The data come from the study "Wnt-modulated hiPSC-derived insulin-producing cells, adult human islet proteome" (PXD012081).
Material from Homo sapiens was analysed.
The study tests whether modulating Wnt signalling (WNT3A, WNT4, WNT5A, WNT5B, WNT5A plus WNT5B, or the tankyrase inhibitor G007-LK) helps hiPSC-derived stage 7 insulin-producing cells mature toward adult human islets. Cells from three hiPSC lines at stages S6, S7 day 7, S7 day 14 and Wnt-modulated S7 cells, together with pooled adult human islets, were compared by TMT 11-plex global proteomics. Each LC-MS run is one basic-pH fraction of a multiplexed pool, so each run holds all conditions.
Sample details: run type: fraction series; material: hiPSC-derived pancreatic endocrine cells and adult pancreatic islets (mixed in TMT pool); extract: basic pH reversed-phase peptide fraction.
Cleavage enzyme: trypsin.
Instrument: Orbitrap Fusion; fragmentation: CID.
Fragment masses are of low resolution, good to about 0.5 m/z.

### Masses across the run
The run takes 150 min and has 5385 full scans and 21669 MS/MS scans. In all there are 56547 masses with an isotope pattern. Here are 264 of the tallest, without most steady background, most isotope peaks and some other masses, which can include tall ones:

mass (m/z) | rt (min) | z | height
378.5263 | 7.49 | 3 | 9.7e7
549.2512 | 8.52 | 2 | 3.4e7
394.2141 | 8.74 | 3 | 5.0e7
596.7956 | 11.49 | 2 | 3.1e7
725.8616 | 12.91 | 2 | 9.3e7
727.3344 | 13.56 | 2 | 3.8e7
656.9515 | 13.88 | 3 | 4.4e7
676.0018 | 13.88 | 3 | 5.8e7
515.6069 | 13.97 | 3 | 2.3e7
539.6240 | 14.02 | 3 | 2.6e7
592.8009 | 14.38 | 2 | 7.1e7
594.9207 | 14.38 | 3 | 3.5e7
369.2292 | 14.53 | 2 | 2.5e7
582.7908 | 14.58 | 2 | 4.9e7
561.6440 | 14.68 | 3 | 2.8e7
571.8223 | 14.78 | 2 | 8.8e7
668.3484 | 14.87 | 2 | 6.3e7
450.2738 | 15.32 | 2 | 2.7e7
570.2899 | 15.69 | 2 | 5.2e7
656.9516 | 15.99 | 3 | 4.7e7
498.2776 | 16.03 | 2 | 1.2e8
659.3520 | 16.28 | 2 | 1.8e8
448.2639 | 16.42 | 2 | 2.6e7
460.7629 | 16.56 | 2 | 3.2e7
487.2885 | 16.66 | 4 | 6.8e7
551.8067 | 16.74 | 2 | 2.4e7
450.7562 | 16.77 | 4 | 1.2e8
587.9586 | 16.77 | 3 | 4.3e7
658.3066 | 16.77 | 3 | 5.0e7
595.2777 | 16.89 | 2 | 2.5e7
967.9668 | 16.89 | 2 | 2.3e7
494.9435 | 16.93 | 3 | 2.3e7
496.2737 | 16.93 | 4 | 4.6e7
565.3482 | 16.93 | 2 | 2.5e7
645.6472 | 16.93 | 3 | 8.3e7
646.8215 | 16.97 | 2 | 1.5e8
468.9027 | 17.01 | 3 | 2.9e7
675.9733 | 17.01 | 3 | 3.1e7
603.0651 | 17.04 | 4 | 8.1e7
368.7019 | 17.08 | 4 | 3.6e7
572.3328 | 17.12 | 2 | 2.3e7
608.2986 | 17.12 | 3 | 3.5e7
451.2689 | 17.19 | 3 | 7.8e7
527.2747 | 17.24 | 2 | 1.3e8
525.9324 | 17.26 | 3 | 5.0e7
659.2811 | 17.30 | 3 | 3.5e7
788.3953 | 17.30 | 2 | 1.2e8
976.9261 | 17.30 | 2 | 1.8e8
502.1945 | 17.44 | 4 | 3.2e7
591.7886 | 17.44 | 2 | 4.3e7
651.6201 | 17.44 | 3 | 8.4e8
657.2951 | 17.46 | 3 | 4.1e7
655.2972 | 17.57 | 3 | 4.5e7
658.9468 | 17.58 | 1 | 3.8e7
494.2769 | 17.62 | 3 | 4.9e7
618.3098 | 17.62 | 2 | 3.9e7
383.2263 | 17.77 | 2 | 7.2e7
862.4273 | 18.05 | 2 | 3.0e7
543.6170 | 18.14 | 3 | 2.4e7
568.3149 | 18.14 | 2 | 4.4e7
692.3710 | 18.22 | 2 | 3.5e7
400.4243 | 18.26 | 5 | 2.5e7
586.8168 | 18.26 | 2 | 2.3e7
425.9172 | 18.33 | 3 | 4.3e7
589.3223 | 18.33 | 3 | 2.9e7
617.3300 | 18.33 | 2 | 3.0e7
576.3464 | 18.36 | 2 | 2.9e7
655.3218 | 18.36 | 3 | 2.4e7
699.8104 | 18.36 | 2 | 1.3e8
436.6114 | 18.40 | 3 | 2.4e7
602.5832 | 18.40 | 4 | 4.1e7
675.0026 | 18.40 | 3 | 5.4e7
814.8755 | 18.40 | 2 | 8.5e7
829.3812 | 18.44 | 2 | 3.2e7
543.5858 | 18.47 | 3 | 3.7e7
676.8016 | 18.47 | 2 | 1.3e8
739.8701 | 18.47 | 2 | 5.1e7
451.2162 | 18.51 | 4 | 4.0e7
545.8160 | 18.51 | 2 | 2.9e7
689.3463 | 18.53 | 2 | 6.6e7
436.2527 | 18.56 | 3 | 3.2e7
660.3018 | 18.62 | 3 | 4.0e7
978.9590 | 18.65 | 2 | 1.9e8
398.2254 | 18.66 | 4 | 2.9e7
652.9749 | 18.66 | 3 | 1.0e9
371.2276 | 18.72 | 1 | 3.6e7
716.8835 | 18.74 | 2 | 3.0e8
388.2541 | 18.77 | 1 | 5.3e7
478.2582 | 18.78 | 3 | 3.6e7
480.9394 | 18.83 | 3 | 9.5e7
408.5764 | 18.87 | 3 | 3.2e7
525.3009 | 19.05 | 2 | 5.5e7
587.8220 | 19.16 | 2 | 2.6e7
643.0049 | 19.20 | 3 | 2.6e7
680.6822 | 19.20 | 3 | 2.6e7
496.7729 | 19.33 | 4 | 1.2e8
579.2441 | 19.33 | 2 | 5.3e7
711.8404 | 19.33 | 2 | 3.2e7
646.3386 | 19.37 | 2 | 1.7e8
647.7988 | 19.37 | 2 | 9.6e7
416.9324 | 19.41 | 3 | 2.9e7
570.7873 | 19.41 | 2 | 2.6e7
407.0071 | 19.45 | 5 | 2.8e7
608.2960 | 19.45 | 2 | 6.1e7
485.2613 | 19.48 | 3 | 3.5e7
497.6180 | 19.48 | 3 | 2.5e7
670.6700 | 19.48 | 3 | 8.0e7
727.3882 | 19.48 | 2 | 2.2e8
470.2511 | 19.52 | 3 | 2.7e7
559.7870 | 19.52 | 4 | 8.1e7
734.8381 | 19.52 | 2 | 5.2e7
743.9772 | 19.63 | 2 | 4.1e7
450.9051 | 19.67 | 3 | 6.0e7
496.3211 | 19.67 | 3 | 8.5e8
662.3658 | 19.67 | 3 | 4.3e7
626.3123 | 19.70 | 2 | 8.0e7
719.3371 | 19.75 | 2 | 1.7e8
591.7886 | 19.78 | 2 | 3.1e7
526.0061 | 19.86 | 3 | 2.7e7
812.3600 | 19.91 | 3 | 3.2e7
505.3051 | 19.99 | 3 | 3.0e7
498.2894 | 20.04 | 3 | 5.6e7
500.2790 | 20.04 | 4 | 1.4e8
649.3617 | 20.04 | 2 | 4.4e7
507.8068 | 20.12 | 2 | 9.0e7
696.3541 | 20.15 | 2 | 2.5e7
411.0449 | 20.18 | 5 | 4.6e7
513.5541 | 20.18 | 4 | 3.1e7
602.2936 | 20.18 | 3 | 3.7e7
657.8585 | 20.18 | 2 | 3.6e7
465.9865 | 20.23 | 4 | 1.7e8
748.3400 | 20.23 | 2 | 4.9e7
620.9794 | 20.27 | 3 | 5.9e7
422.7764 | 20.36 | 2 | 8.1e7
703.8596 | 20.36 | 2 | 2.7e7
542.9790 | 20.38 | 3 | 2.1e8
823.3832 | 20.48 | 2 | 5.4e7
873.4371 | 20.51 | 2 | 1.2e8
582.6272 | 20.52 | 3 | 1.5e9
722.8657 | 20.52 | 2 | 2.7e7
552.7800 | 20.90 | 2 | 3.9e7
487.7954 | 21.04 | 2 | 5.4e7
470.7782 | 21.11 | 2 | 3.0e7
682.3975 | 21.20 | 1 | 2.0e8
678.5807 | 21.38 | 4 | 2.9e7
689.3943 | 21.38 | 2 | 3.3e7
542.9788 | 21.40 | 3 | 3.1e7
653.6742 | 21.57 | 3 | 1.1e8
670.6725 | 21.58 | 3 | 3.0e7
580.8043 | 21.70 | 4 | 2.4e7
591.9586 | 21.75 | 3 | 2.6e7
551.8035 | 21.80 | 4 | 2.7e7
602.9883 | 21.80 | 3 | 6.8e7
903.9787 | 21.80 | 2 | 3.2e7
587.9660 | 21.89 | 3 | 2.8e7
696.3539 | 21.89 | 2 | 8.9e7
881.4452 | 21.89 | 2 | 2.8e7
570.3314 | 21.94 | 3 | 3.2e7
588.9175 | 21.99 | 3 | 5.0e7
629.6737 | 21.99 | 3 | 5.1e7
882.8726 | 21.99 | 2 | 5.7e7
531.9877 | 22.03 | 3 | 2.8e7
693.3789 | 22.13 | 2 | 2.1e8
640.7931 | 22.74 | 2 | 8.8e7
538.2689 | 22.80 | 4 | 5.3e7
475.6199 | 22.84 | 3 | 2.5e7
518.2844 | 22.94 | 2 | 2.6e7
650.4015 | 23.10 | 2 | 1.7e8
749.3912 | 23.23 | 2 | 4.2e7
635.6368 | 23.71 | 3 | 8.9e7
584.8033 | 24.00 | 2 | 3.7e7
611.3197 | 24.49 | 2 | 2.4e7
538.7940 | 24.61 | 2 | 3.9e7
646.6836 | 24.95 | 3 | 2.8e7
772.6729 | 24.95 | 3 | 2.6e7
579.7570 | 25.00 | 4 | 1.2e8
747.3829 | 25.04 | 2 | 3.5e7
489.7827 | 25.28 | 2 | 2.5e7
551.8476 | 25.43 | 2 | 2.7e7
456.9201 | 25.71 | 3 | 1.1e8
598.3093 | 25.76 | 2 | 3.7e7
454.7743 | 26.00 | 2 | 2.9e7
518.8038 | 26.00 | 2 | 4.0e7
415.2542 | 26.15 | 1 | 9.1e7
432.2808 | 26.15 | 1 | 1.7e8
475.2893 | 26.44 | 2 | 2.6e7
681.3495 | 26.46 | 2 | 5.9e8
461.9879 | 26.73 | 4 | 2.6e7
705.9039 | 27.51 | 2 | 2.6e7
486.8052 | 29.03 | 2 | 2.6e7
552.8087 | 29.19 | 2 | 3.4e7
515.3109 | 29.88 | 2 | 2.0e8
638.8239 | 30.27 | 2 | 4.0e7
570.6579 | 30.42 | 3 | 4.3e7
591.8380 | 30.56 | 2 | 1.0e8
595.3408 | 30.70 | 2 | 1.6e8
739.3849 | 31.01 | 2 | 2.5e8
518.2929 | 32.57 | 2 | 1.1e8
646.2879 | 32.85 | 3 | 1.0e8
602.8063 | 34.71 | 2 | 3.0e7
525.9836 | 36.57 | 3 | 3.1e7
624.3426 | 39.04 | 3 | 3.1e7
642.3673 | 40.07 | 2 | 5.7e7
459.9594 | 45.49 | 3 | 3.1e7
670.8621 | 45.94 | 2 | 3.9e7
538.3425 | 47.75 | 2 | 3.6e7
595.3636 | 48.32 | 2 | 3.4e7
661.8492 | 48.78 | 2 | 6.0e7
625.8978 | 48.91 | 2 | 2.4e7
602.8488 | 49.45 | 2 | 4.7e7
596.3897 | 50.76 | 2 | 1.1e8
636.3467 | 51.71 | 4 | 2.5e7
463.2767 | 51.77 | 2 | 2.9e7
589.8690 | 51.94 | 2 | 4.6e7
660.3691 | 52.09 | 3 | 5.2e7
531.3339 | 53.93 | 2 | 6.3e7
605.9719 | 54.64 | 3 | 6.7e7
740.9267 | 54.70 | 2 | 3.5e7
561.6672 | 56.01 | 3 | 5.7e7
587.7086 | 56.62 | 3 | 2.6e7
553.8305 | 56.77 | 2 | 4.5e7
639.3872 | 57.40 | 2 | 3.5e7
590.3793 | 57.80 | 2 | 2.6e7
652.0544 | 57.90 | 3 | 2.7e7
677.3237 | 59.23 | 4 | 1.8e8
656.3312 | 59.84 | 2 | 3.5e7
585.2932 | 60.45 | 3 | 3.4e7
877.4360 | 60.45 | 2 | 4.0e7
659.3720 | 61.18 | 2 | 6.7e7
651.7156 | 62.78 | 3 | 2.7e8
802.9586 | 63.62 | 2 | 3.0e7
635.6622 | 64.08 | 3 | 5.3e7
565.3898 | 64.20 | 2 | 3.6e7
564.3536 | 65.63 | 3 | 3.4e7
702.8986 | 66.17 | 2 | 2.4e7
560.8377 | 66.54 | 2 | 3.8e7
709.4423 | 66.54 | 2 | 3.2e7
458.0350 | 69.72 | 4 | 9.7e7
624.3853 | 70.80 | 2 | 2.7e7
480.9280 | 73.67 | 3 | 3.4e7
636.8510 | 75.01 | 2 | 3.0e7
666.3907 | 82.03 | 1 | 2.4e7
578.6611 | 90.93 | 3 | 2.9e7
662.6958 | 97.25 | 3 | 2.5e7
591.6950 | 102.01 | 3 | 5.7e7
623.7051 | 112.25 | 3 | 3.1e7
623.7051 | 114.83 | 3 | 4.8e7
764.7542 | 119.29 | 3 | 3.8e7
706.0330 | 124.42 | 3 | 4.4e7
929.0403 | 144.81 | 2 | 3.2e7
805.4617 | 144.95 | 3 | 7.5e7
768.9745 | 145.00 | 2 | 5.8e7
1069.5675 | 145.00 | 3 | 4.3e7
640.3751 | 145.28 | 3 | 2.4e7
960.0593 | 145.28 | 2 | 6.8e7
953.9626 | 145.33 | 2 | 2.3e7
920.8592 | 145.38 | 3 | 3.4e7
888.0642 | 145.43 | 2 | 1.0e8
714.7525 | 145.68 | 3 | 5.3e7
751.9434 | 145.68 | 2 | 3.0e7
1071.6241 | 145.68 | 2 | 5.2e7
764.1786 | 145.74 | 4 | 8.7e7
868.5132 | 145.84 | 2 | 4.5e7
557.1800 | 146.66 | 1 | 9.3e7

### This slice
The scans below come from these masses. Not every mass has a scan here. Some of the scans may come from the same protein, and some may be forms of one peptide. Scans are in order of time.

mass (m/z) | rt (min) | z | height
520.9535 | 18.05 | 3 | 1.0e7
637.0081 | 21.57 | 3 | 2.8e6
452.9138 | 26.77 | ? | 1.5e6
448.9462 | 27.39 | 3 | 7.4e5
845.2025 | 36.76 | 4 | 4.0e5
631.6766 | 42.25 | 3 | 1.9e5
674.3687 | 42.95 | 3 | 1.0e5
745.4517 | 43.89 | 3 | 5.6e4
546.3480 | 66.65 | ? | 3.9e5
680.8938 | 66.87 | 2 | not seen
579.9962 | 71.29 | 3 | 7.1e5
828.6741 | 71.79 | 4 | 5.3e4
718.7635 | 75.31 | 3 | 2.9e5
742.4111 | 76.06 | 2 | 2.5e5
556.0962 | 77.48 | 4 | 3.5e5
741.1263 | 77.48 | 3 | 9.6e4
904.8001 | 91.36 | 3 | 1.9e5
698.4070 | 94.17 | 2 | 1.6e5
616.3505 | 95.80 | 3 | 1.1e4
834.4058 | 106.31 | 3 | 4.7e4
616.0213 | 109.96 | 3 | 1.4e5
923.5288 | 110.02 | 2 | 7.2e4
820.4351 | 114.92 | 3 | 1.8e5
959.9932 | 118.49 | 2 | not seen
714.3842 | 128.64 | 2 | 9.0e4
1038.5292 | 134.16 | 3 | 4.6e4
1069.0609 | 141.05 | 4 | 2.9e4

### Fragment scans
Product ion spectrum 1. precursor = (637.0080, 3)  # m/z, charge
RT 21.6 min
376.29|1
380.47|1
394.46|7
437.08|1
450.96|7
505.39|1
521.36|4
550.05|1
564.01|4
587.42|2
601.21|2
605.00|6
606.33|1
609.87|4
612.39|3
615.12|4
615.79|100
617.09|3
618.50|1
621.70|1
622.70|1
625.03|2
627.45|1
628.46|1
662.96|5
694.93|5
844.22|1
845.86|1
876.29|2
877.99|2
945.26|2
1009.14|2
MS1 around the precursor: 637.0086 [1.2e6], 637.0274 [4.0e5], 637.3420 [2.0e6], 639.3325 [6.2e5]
Peak identities: 521.36 is y5; 394.46 is b3^2; 450.96 is b4^2; 564.01 is b6^2; 694.93 is b8^2
ID: (+229.16)-AK(+229.16)ELPEM(+15.99)DATSSR
Posterior probability: 0.90
Also possible: none in contention

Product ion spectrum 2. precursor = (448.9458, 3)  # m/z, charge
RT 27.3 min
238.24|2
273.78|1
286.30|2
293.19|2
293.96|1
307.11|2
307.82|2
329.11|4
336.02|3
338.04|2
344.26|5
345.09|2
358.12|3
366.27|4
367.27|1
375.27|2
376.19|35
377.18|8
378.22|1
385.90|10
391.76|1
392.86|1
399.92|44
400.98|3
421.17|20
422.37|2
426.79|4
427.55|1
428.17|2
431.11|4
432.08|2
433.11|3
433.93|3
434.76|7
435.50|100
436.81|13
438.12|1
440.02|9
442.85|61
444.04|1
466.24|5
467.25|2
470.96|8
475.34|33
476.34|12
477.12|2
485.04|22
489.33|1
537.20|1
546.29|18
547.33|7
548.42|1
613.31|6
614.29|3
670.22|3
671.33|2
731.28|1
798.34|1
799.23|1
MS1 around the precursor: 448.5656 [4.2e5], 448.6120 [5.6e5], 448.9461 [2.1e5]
Peak identities: 376.19 is y1; 475.34 is y2; 238.24 is y2^2; 546.29 is y3; 366.27 is y5^2; 440.02 is y6^2; 466.24 is b2; 613.31 is b3; 307.11 is b3^2; 399.92 is b5^2; 435.50 is b6^2; 485.04 is b7^2; 442.85 is prec-18^3; 377.18 is y1+i; 467.25 is b2+i; 476.34 is y2+i; 547.33 is y3+i; 614.29 is b3+i
ID: (+229.16)-HVFGQAVK(+229.16) with an M+1 precursor
Posterior probability: 0.90
Also possible: (+229.16)-C(+57.02)RRPAVK(+229.16) 0.05
The fragments do not clearly separate these candidates.

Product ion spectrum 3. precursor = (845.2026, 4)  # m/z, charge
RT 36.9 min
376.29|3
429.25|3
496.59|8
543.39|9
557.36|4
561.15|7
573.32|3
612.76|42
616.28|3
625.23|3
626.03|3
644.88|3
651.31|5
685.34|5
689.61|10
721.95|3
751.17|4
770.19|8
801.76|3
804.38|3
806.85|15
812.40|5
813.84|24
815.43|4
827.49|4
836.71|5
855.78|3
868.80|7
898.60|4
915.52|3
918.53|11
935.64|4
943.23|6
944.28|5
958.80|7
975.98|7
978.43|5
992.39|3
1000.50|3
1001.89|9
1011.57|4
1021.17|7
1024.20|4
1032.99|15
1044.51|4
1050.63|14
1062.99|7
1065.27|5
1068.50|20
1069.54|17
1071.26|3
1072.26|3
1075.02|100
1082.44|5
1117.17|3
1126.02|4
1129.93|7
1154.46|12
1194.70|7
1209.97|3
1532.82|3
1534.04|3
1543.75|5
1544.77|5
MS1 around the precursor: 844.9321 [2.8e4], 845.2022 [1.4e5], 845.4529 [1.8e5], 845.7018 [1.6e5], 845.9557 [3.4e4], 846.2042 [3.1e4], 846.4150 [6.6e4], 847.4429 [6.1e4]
Peak identities: 376.29 is y1; 918.53 is y9^2; 1032.99 is y11^2; 1154.46 is y14^2; 429.25 is b2; 557.36 is b3; 685.34 is b4; 1543.75 is b12; 1000.50 is b14^2; 1065.27 is b15^2; 1001.89 is b20^3; 806.85 is y15-18^3 or y15-17^3; 1544.77 is b12+i
ID: (+229.16)-AQQQEEQGSVNDVK(+229.16)EEEK(+229.16)EEK(+229.16)
Posterior probability: 0.99
Also possible: none in contention

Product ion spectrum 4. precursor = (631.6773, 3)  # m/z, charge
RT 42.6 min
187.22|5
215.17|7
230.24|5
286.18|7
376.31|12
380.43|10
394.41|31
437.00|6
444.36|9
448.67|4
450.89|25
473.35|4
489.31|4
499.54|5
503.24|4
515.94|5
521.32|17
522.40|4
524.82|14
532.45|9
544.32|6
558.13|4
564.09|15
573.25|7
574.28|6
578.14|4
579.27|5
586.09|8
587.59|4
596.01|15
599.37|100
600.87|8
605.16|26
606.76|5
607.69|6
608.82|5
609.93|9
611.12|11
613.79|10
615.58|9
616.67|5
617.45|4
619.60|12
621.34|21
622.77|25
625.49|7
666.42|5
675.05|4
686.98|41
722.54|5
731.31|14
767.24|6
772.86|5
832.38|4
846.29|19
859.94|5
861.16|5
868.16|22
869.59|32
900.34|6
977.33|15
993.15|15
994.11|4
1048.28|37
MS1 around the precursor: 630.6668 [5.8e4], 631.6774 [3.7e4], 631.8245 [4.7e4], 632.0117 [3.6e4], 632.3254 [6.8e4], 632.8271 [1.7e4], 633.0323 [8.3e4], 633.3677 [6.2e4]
Compared with scan 1, this peptide measures about 15.99 Da lighter. Recurring here: scan 1's b3^2, b4^2, b6^2 and y5. Shifted by that mass, divided by the ion's charge: scan 1's b8^2 to 686.98.
Peak identities: 521.32 is y5; 767.24 is y7; 448.67 is y8^2; 394.41 is b3^2; 450.89 is b4^2; 564.09 is b6^2; 686.98 is b8^2; 722.54 is b9^2; 772.86 is b10^2; 859.94 is b12^2; 503.24 is y5-18; 522.40 is y5+i
ID: (+229.16)-AK(+229.16)ELPEMDATSSR
Posterior probability: 0.99
Also possible: none in contention

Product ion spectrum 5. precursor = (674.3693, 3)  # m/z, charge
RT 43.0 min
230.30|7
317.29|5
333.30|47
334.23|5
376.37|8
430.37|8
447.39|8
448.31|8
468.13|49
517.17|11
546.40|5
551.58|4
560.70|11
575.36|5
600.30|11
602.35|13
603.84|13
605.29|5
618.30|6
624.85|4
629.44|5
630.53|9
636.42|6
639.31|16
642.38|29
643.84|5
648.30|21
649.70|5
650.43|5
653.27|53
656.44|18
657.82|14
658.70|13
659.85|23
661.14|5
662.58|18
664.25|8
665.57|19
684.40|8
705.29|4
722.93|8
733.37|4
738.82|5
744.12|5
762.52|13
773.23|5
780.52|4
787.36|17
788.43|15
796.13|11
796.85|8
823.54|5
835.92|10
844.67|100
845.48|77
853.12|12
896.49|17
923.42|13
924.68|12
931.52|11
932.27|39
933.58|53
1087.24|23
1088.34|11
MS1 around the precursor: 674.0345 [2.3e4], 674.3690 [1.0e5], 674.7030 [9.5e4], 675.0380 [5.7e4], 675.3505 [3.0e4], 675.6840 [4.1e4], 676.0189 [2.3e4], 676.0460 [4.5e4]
Peak identities: 333.30 is y3; 448.31 is y4; 468.13 is y6^2; 630.53 is y9^2; 853.12 is y14^2; 317.29 is b1; 618.30 is b4; 705.29 is b5; 762.52 is b6; 722.93 is b10^2; 600.30 is b4-18; 787.36 is b11^2 or y13-18^2
ID: (+229.16)-SISTSGPLDK(+229.16)EDTGR
Posterior probability: 0.99
Also possible: none in contention

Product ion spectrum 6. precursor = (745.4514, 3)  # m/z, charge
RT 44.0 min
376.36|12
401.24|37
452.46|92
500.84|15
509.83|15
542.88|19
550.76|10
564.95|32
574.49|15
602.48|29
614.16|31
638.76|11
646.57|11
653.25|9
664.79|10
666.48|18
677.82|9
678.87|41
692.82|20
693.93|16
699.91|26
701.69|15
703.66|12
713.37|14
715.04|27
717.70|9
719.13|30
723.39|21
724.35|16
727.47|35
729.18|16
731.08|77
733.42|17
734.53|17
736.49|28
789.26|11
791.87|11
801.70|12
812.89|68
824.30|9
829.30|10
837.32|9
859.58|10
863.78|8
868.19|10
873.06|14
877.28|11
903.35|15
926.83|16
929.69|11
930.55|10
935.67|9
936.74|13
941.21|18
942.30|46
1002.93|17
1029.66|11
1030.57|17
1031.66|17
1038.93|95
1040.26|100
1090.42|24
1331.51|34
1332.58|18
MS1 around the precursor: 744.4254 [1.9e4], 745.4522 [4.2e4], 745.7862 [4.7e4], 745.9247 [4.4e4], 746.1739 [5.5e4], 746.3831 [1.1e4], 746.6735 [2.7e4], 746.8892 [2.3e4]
Peak identities: 376.36 is y1; 452.46 is y4^2; 509.83 is y5^2; 574.49 is y6^2; 638.76 is y7^2; 703.66 is y8^2; 1331.51 is b7; 666.48 is b7^2; 1332.58 is b7+i
ID: (+229.16)-K(+229.16)LEEEEDGK(+229.16)LK(+229.16)
Posterior probability: 0.99
Also possible: none in contention

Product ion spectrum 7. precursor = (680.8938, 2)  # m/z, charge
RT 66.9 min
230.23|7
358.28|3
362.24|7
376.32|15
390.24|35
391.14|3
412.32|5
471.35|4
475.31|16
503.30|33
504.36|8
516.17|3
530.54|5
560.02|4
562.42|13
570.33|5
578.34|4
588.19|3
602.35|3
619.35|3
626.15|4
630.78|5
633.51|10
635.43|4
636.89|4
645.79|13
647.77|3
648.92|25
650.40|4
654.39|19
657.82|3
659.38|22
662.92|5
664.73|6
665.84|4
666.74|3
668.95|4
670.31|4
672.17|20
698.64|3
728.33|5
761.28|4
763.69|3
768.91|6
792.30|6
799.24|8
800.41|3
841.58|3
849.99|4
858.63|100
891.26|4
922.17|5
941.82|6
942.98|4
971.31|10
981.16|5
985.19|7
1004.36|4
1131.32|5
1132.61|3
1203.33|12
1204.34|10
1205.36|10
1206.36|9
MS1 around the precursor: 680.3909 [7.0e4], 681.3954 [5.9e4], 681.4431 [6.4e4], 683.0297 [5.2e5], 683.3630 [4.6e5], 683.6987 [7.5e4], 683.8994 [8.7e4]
Peak identities: 376.32 is y1; 562.42 is y2; 633.51 is y3; 858.63 is y5; 390.24 is b1; 503.30 is b2; 728.33 is b4; 358.28 is y1-18; 841.58 is y5-17; 362.24 is a1; 475.31 is a2; 672.17 is prec-18^2; 391.14 is b1+i; 504.36 is b2+i
ID: (+229.16)-C(+57.02)IPQAWK(+229.16)
Posterior probability: 0.99
Also possible: none in contention

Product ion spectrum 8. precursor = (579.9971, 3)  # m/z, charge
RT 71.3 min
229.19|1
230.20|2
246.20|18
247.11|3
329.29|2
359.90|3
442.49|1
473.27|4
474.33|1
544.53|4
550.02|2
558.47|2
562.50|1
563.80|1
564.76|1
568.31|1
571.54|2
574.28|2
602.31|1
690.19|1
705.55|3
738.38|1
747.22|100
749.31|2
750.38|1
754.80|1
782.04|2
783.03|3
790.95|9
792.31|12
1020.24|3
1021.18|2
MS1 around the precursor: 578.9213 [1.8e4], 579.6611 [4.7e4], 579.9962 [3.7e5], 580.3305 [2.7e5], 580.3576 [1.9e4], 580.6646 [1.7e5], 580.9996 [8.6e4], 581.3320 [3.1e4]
Peak identities: 246.20 is y2; 359.90 is y4^2; 705.55 is y10^2; 749.31 is b4; 747.22 is b9^2; 750.38 is b4+i
ID: (+229.16)-VIC(+57.02)FVGDK(+229.16)DAR
Posterior probability: 0.99
Also possible: none in contention

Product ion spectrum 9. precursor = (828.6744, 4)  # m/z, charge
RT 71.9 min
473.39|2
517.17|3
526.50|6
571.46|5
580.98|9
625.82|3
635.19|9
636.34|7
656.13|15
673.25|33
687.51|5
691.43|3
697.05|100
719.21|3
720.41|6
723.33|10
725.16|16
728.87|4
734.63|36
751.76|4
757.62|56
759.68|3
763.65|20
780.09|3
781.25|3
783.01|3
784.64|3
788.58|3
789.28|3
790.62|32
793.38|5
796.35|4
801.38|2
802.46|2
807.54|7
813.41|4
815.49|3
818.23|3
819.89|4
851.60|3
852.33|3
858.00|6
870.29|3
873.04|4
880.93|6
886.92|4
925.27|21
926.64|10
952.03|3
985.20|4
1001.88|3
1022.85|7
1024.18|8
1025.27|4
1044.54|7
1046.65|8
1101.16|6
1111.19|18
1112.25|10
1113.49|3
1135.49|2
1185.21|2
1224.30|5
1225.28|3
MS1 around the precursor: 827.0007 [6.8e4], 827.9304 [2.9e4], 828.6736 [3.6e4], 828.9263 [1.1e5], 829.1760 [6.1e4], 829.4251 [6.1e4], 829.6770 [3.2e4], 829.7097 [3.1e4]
Peak identities: 723.33 is y6; 925.27 is y8; 1111.19 is y10; 656.13 is b8^2; 635.19 is b12^3; 673.25 is b13^3; 734.63 is b15^3; 763.65 is b16^3; 697.05 is b14^3 or y13-17^2; 1112.25 is y10+i
ID: (+229.16)-AK(+229.16)AEAEHDEHYYNAISVTTSYNLAR
Posterior probability: 0.99
Also possible: none in contention

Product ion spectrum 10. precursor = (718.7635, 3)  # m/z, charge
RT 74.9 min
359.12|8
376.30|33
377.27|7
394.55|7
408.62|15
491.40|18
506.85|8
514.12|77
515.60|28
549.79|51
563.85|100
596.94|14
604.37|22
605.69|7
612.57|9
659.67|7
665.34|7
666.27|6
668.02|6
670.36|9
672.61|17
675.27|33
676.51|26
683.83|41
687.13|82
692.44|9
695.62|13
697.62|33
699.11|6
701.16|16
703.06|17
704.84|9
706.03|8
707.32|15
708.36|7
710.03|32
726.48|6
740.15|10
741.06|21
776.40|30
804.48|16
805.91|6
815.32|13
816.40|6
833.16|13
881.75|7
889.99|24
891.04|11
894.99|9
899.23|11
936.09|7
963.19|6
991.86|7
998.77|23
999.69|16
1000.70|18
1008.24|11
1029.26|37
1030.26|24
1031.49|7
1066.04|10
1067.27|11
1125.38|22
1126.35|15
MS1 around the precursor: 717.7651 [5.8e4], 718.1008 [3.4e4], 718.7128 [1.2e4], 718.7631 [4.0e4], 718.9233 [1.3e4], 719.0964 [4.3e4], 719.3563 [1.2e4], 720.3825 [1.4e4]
Peak identities: 376.30 is y1; 491.40 is y2; 604.37 is y3; 675.27 is y4; 804.48 is y5; 515.60 is y7^2; 670.36 is y10^2; 815.32 is b3; 514.12 is b5^2; 563.85 is b6^2; 776.40 is b10^2; 377.27 is y1+i; 816.40 is b3+i
ID: (+229.16)-EK(+229.16)VPNVPQEALDK(+229.16)
Posterior probability: 0.99
Also possible: none in contention

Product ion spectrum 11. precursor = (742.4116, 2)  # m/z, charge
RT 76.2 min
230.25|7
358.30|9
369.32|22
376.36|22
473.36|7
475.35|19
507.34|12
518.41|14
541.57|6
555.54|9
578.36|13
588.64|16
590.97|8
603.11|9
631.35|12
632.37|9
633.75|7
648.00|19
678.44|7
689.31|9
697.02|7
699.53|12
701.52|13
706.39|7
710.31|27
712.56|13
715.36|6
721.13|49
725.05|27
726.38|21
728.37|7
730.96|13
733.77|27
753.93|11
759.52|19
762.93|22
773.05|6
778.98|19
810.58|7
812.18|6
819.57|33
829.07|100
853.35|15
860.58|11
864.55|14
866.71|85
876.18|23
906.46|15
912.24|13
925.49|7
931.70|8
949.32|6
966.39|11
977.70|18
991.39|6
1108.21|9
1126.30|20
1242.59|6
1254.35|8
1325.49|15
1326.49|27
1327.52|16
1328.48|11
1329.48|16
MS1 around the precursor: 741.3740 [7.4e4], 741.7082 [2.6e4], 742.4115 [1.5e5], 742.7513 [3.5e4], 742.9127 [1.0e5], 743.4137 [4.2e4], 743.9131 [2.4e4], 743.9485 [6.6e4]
Peak identities: 376.36 is y1; 507.34 is y2; 578.36 is y3; 853.35 is y5; 966.39 is y6; 518.41 is b2; 631.35 is b3; 759.52 is b4; 906.46 is b5; 977.70 is b6; 358.30 is b1 or y1-18
ID: (+229.16)-QC(+57.02)LQFAMK(+229.16)
Posterior probability: 0.99
Also possible: none in contention

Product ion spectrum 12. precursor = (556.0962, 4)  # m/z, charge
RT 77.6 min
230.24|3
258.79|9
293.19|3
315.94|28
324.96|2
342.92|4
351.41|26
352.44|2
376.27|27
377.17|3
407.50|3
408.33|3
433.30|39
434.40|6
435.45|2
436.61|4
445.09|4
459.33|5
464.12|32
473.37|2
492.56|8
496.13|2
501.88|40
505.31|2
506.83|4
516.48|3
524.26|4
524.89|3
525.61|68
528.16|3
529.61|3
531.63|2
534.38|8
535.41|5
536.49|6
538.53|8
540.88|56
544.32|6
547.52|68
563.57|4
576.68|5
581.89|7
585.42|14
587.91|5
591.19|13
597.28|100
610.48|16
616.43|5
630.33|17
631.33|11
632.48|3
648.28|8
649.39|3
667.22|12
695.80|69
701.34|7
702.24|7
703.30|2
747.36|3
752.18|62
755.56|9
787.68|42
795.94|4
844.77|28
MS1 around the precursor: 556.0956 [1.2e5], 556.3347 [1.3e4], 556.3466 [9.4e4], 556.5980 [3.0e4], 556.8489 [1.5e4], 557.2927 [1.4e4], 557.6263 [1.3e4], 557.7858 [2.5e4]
Peak identities: 376.27 is y1; 433.30 is y2; 534.38 is y3; 648.28 is y4; 610.48 is b7^2; 667.22 is b8^2; 695.80 is b9^2; 464.12 is b9^3; 752.18 is b10^2; 787.68 is b11^2; 525.61 is b11^3; 844.77 is b12^2; 597.28 is b13^3; 630.33 is y4-18; 501.88 is y8^2 or b10^3; 377.17 is y1+i; 434.40 is y2+i; 649.39 is y4+i
ID: (+229.16)-HK(+229.16)APVIDIGIANTGK(+229.16)
Posterior probability: 0.99
Also possible: none in contention

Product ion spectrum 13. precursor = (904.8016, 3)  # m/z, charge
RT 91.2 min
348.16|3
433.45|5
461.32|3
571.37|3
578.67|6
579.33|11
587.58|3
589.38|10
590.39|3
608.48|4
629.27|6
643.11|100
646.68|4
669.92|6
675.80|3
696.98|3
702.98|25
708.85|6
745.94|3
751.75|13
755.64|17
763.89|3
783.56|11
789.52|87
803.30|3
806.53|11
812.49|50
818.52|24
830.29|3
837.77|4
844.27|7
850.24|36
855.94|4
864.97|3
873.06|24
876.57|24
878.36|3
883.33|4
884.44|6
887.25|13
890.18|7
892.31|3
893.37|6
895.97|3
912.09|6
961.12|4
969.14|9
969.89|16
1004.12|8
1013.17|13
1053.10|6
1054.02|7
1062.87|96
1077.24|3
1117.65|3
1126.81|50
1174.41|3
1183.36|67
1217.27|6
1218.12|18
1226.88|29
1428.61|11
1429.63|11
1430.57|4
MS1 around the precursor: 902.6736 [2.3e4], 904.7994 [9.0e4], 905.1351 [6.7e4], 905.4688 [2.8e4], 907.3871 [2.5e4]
Peak identities: 348.16 is y3; 461.32 is y4; 589.38 is y5; 1428.61 is y13; 587.58 is b1; 433.45 is b3^2; 643.11 is b6^2; 755.64 is b8^2; 812.49 is b9^2; 876.57 is b10^2; 912.09 is b11^2; 969.89 is b12^2; 1013.17 is b13^2; 1062.87 is b14^2; 1126.81 is b15^2; 1183.36 is b16^2; 1226.88 is b17^2; 571.37 is y5-18; 1218.12 is b17-17^2 or b17-18^2; 590.39 is y5+i; 1429.63 is y13+i
ID: (+229.16)-K(+229.16)YDYQQPQNQADSVQLSLE
Posterior probability: 0.99
Also possible: none in contention

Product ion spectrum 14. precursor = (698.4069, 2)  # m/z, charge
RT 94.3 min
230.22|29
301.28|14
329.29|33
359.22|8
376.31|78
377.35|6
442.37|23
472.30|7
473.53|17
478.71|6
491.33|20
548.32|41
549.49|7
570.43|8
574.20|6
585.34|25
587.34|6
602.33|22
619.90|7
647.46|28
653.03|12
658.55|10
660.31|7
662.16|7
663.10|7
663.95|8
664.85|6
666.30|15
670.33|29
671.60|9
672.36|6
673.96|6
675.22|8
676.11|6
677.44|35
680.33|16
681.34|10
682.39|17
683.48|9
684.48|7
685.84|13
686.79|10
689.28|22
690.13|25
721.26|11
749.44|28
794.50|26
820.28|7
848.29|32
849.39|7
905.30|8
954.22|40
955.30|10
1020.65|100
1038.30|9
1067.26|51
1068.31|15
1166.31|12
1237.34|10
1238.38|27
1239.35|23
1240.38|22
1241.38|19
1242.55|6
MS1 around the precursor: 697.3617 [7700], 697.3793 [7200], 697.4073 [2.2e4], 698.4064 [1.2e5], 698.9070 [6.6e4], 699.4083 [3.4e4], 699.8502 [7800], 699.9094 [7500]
Peak identities: 376.31 is y1; 491.33 is y2; 548.32 is y3; 647.46 is y4; 794.50 is y5; 329.29 is b1; 442.37 is b2; 602.33 is b3; 749.44 is b4; 1020.65 is b7; 359.22 is y1-17; 301.28 is a1; 689.28 is prec-18^2; 377.35 is y1+i; 549.49 is y3+i
ID: (+229.16)-VIC(+57.02)FVGDK(+229.16)
Posterior probability: 0.99
Also possible: none in contention

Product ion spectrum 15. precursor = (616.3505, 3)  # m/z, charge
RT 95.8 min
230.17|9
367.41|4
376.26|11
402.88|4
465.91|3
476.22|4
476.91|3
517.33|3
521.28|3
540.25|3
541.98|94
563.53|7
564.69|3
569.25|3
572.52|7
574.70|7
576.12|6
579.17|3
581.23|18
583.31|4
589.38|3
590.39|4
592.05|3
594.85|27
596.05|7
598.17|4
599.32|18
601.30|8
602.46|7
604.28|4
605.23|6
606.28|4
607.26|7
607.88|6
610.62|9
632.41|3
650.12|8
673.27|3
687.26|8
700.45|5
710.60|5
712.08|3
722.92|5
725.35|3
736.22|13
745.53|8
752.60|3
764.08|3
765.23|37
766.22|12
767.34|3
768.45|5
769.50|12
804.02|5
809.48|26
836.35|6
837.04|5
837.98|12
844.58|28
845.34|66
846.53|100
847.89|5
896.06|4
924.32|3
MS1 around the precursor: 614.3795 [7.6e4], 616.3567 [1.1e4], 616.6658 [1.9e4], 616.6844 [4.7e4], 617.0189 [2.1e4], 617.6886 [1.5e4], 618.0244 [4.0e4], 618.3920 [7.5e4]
Peak identities: 376.26 is y1; 541.98 is y5^2; 599.32 is y6^2; 521.28 is b3; 650.12 is b4; 765.23 is b5; 736.22 is b9^2; 610.62 is prec-18^3; 766.22 is b5+i
ID: (+229.16)-SGFEDMFAK(+229.16)K(+229.16)
Posterior probability: 0.99
Also possible: none in contention

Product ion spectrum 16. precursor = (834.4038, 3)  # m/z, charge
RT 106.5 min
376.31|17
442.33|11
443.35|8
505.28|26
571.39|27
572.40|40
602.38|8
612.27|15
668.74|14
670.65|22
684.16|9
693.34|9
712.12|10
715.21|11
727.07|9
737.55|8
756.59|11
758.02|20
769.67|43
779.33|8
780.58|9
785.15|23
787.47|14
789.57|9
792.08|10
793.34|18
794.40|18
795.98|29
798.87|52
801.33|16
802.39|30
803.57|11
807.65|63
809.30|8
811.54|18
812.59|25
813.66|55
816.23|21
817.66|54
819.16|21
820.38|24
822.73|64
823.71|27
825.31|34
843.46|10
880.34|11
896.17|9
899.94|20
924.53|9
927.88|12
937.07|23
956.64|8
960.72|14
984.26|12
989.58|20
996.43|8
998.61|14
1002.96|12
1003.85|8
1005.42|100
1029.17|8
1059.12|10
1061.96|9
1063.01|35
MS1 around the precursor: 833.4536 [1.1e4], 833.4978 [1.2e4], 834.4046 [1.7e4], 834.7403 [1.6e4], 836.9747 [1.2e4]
Peak identities: none made
ID: no confident match

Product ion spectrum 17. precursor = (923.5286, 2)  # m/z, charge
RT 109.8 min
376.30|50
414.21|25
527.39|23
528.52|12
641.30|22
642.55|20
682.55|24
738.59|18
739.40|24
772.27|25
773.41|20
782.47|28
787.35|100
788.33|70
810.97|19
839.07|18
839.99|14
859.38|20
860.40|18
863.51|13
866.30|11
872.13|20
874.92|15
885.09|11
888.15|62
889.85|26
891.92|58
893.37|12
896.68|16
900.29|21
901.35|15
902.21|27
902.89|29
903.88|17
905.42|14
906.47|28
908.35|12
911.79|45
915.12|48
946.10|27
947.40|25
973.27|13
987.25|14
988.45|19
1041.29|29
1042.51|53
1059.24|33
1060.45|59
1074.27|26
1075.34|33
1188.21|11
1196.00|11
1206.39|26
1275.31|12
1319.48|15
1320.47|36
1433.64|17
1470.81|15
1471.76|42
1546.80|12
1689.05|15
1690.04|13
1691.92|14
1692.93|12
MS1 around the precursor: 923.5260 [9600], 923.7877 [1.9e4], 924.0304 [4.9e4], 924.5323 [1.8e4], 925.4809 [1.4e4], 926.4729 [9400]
Peak identities: 376.30 is y1; 787.35 is y5; 900.29 is y6; 987.25 is y7; 1074.27 is y8; 1319.48 is y10; 414.21 is b2; 527.39 is b3; 641.30 is b4; 772.27 is b5; 859.38 is b6; 1059.24 is b8; 1470.81 is b12; 1041.29 is b8-18; 1042.51 is b8-17; 901.35 is y6+i
ID: (+229.16)-ALINMSSLPAQDK(+229.16)
Posterior probability: 0.99
Also possible: none in contention

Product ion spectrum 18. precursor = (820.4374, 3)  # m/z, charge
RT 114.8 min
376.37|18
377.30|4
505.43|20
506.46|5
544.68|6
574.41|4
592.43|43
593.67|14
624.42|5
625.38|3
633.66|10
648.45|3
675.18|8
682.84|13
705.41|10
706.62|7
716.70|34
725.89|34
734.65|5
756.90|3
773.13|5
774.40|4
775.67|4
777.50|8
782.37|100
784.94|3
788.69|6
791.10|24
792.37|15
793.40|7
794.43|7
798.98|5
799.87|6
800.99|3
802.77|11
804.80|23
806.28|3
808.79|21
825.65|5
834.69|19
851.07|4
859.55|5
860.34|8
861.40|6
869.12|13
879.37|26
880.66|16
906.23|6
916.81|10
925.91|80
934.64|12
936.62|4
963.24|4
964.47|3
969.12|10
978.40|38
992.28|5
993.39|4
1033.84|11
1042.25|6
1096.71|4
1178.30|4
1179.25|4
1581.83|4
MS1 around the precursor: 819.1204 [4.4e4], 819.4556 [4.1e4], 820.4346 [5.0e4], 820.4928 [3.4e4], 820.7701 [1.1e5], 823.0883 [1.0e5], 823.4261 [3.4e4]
Peak identities: 376.37 is y1; 505.43 is y2; 592.43 is y3; 792.37 is y5; 879.37 is y6; 648.45 is b4; 633.66 is b10^2; 734.65 is b12^2; 791.10 is b13^2; 834.69 is b14^2; 934.64 is b16^2; 978.40 is b17^2; 574.41 is y3-18; 774.40 is y5-18; 624.42 is b10-18^2; 675.18 is b11-18^2; 782.37 is b13-18^2; 825.65 is b14-18^2; 869.12 is b15-18^2; 925.91 is b16-18^2; 969.12 is b17-18^2; 1033.84 is b18-18^2; 705.41 is y4 or y11^2; 777.50 is b5 or y13^2; 377.30 is y1+i; 506.46 is y2+i; 793.40 is y5+i
ID: (+229.16)-SLAFEEGSQSTTISSLSEK(+229.16)
Posterior probability: 0.99
Also possible: none in contention

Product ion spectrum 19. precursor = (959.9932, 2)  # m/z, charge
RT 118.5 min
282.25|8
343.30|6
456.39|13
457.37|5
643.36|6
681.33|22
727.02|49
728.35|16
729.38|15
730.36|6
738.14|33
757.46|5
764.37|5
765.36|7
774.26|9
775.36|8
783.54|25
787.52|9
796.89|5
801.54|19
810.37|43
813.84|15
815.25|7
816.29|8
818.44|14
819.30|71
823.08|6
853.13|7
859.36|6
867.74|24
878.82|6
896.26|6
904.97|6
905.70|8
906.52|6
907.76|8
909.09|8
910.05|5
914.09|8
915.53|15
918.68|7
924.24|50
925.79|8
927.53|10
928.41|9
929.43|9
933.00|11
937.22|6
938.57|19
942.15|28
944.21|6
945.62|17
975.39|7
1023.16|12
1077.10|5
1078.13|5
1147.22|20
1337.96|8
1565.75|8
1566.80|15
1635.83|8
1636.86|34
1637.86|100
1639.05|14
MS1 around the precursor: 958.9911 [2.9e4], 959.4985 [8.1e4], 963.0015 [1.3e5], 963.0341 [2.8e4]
Peak identities: none made
ID: not identified

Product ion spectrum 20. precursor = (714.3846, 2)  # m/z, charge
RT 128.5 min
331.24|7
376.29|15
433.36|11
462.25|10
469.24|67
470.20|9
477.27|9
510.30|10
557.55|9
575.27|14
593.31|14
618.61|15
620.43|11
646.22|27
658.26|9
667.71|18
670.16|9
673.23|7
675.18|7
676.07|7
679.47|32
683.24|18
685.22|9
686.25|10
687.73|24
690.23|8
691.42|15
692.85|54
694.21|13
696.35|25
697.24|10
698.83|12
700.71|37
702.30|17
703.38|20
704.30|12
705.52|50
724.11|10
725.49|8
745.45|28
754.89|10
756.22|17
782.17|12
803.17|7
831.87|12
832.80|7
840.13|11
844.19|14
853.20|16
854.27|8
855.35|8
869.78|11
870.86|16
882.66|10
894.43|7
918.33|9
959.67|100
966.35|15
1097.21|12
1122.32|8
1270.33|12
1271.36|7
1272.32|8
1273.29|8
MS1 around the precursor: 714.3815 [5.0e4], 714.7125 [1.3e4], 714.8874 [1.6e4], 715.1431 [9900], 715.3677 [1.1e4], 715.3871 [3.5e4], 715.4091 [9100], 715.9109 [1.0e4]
Peak identities: 469.24 is y3; 683.24 is y5; 782.17 is y6; 853.20 is y7; 966.35 is y8; 331.24 is b1; 462.25 is b2; 575.27 is b3; 646.22 is b4; 745.45 is b5; 959.67 is b7; 1122.32 is b8; 705.52 is prec-18^2; 470.20 is y3+i; 854.27 is y7+i
ID: (+229.16)-TMLAVVDYMR
Posterior probability: 0.99
Also possible: none in contention

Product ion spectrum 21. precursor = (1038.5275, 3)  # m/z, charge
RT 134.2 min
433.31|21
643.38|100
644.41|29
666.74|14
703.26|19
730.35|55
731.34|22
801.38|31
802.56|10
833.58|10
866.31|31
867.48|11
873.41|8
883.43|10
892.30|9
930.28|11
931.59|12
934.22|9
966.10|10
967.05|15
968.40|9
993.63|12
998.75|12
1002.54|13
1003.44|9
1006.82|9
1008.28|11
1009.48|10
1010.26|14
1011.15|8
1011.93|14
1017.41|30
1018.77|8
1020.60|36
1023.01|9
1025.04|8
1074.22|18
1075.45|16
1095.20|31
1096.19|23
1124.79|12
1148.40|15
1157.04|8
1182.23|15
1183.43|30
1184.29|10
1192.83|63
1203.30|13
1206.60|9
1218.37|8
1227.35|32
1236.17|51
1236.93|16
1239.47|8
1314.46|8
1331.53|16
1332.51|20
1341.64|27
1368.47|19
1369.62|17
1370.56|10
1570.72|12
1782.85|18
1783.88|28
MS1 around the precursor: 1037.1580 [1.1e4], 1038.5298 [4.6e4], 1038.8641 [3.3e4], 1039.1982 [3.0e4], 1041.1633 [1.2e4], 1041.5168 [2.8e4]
Peak identities: 643.38 is y4; 730.35 is y5; 801.38 is y6; 930.28 is y7; 1017.41 is y8; 1331.53 is y11; 873.41 is y15^2; 1010.26 is y18^2; 1074.22 is y19^2; 1124.79 is y20^2; 703.26 is b4; 866.31 is b5; 1239.47 is b9; 1368.47 is b10; 1570.72 is b12; 1782.85 is b14; 892.30 is b14^2; 1020.60 is b16^2; 1157.04 is b19^2; 1192.83 is b20^2; 1236.17 is b21^2; 1183.43 is b20-18^2; 644.41 is y4+i; 731.34 is y5+i; 802.56 is y6+i; 867.48 is b5+i
ID: (+229.16)-IC(+57.02)SIYTQSGEN(+0.98)SLVQEGSEASPIGK(+229.16)
Posterior probability: 0.75
Also possible: (+229.16)-IC(+57.02)SIYTQ(+0.98)SGENSLVQEGSEASPIGK(+229.16) 0.10
Same sequence; the site is what is uncertain.

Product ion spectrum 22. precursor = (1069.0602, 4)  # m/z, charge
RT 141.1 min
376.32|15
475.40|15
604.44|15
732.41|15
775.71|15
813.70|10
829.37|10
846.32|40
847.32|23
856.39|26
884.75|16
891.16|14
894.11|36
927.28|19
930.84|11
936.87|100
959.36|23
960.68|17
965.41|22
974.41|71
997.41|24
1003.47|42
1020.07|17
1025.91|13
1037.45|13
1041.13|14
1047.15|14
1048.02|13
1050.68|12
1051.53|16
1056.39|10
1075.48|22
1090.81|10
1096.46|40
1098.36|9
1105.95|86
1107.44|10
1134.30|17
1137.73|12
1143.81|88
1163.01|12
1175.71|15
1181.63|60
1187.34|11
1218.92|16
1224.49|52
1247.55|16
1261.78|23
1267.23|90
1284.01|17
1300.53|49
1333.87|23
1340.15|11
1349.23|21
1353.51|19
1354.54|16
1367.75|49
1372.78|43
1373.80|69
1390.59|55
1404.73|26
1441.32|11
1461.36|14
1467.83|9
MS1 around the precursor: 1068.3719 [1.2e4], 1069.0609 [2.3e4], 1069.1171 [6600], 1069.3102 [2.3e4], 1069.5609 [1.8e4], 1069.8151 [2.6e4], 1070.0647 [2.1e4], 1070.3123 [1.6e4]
Peak identities: 376.32 is y1; 475.40 is y2; 604.44 is y3; 732.41 is y4; 846.32 is y5; 959.36 is y6; 1353.51 is y9; 1247.55 is y17^2; 1261.78 is y26^3; 965.41 is b6; 891.16 is b11^2; 1163.01 is b14^2; 1284.01 is b16^2; 1340.15 is b17^2; 894.11 is b17^3; 974.41 is b19^3; 1003.47 is b20^3; 1267.23 is b26^3; 829.37 is y5-17; 1218.92 is y16^2 or y25^3; 847.32 is y5+i; 1354.54 is y9+i
ID: (+229.16)-C(+57.02)TESEEEEVTK(+229.16)GK(+229.16)ENQLQLSC(+57.02)FINQEVK(+229.16)
Posterior probability: 0.99
Also possible: none in contention

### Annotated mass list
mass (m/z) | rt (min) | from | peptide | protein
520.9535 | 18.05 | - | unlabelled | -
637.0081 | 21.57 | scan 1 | (+229.16)-AK(+229.16)ELPEM(+15.99)DATSSR | MAPK8IP3
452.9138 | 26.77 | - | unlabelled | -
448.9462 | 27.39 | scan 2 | (+229.16)-HVFGQAVK(+229.16) with an M+1 precursor | CORO1C
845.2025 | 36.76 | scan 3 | (+229.16)-AQQQEEQGSVNDVK(+229.16)EEEK(+229.16)EEK(+229.16) | LAS1L
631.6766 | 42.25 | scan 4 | (+229.16)-AK(+229.16)ELPEMDATSSR | MAPK8IP3
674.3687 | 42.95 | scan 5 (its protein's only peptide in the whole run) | (+229.16)-SISTSGPLDK(+229.16)EDTGR | DENND4A (rests on one peptide)
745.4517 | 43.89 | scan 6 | (+229.16)-K(+229.16)LEEEEDGK(+229.16)LK(+229.16) | TOP1
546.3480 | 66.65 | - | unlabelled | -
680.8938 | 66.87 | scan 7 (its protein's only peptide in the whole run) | (+229.16)-C(+57.02)IPQAWK(+229.16) | LRP2 (rests on one peptide)
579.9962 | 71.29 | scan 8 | (+229.16)-VIC(+57.02)FVGDK(+229.16)DAR | SMARCA1
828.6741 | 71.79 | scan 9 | (+229.16)-AK(+229.16)AEAEHDEHYYNAISVTTSYNLAR | CTR9
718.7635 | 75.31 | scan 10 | (+229.16)-EK(+229.16)VPNVPQEALDK(+229.16) | VWA8
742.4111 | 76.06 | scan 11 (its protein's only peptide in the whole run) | (+229.16)-QC(+57.02)LQFAMK(+229.16) | MBD1 (rests on one peptide)
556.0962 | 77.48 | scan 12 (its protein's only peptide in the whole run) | (+229.16)-HK(+229.16)APVIDIGIANTGK(+229.16) | TBL2 (rests on one peptide)
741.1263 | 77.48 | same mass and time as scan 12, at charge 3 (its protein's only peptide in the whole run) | (+229.16)-HK(+229.16)APVIDIGIANTGK(+229.16) | TBL2 (rests on one peptide)
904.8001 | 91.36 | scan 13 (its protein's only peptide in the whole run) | (+229.16)-K(+229.16)YDYQQPQNQADSVQLSLE | SMIM19 (rests on one peptide)
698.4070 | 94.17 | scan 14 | (+229.16)-VIC(+57.02)FVGDK(+229.16) | SMARCA1
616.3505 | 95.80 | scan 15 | (+229.16)-SGFEDMFAK(+229.16)K(+229.16) | RANBP2
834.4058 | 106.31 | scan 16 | unlabelled | -
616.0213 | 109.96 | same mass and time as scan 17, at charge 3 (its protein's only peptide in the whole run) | (+229.16)-ALINMSSLPAQDK(+229.16) | NCBP3 (rests on one peptide)
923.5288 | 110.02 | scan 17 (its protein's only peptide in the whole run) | (+229.16)-ALINMSSLPAQDK(+229.16) | NCBP3 (rests on one peptide)
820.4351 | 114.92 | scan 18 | (+229.16)-SLAFEEGSQSTTISSLSEK(+229.16) | ATM
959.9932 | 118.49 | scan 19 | unlabelled | -
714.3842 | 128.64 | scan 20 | (+229.16)-TMLAVVDYMR | ATM
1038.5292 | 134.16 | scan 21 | (+229.16)-IC(+57.02)SIYTQSGEN(+0.98)SLVQEGSEASPIGK(+229.16) (site uncertain) | LAS1L
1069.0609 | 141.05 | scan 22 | (+229.16)-C(+57.02)TESEEEEVTK(+229.16)GK(+229.16)ENQLQLSC(+57.02)FINQEVK(+229.16) | USP14

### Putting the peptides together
- Scans 3 and 21: 2 peptides of Ribosomal biogenesis protein LAS1L (LAS1L, Q9Y4W2). These scans cover residues 503-527 and 552-572 of its 734 residues.
- Scans 8 and 14: 2 peptides of SWI/SNF-related matrix-associated actin-dependent regulator of chromatin subfamily A member 1 (SMARCA1, P28370). These scans cover residues 260-270 of its 1042 residues.
- Scans 18 and 20: 2 peptides of Serine-protein kinase ATM (ATM, Q13315). These scans cover residues 1908-1917 and 1974-1992 of its 3056 residues.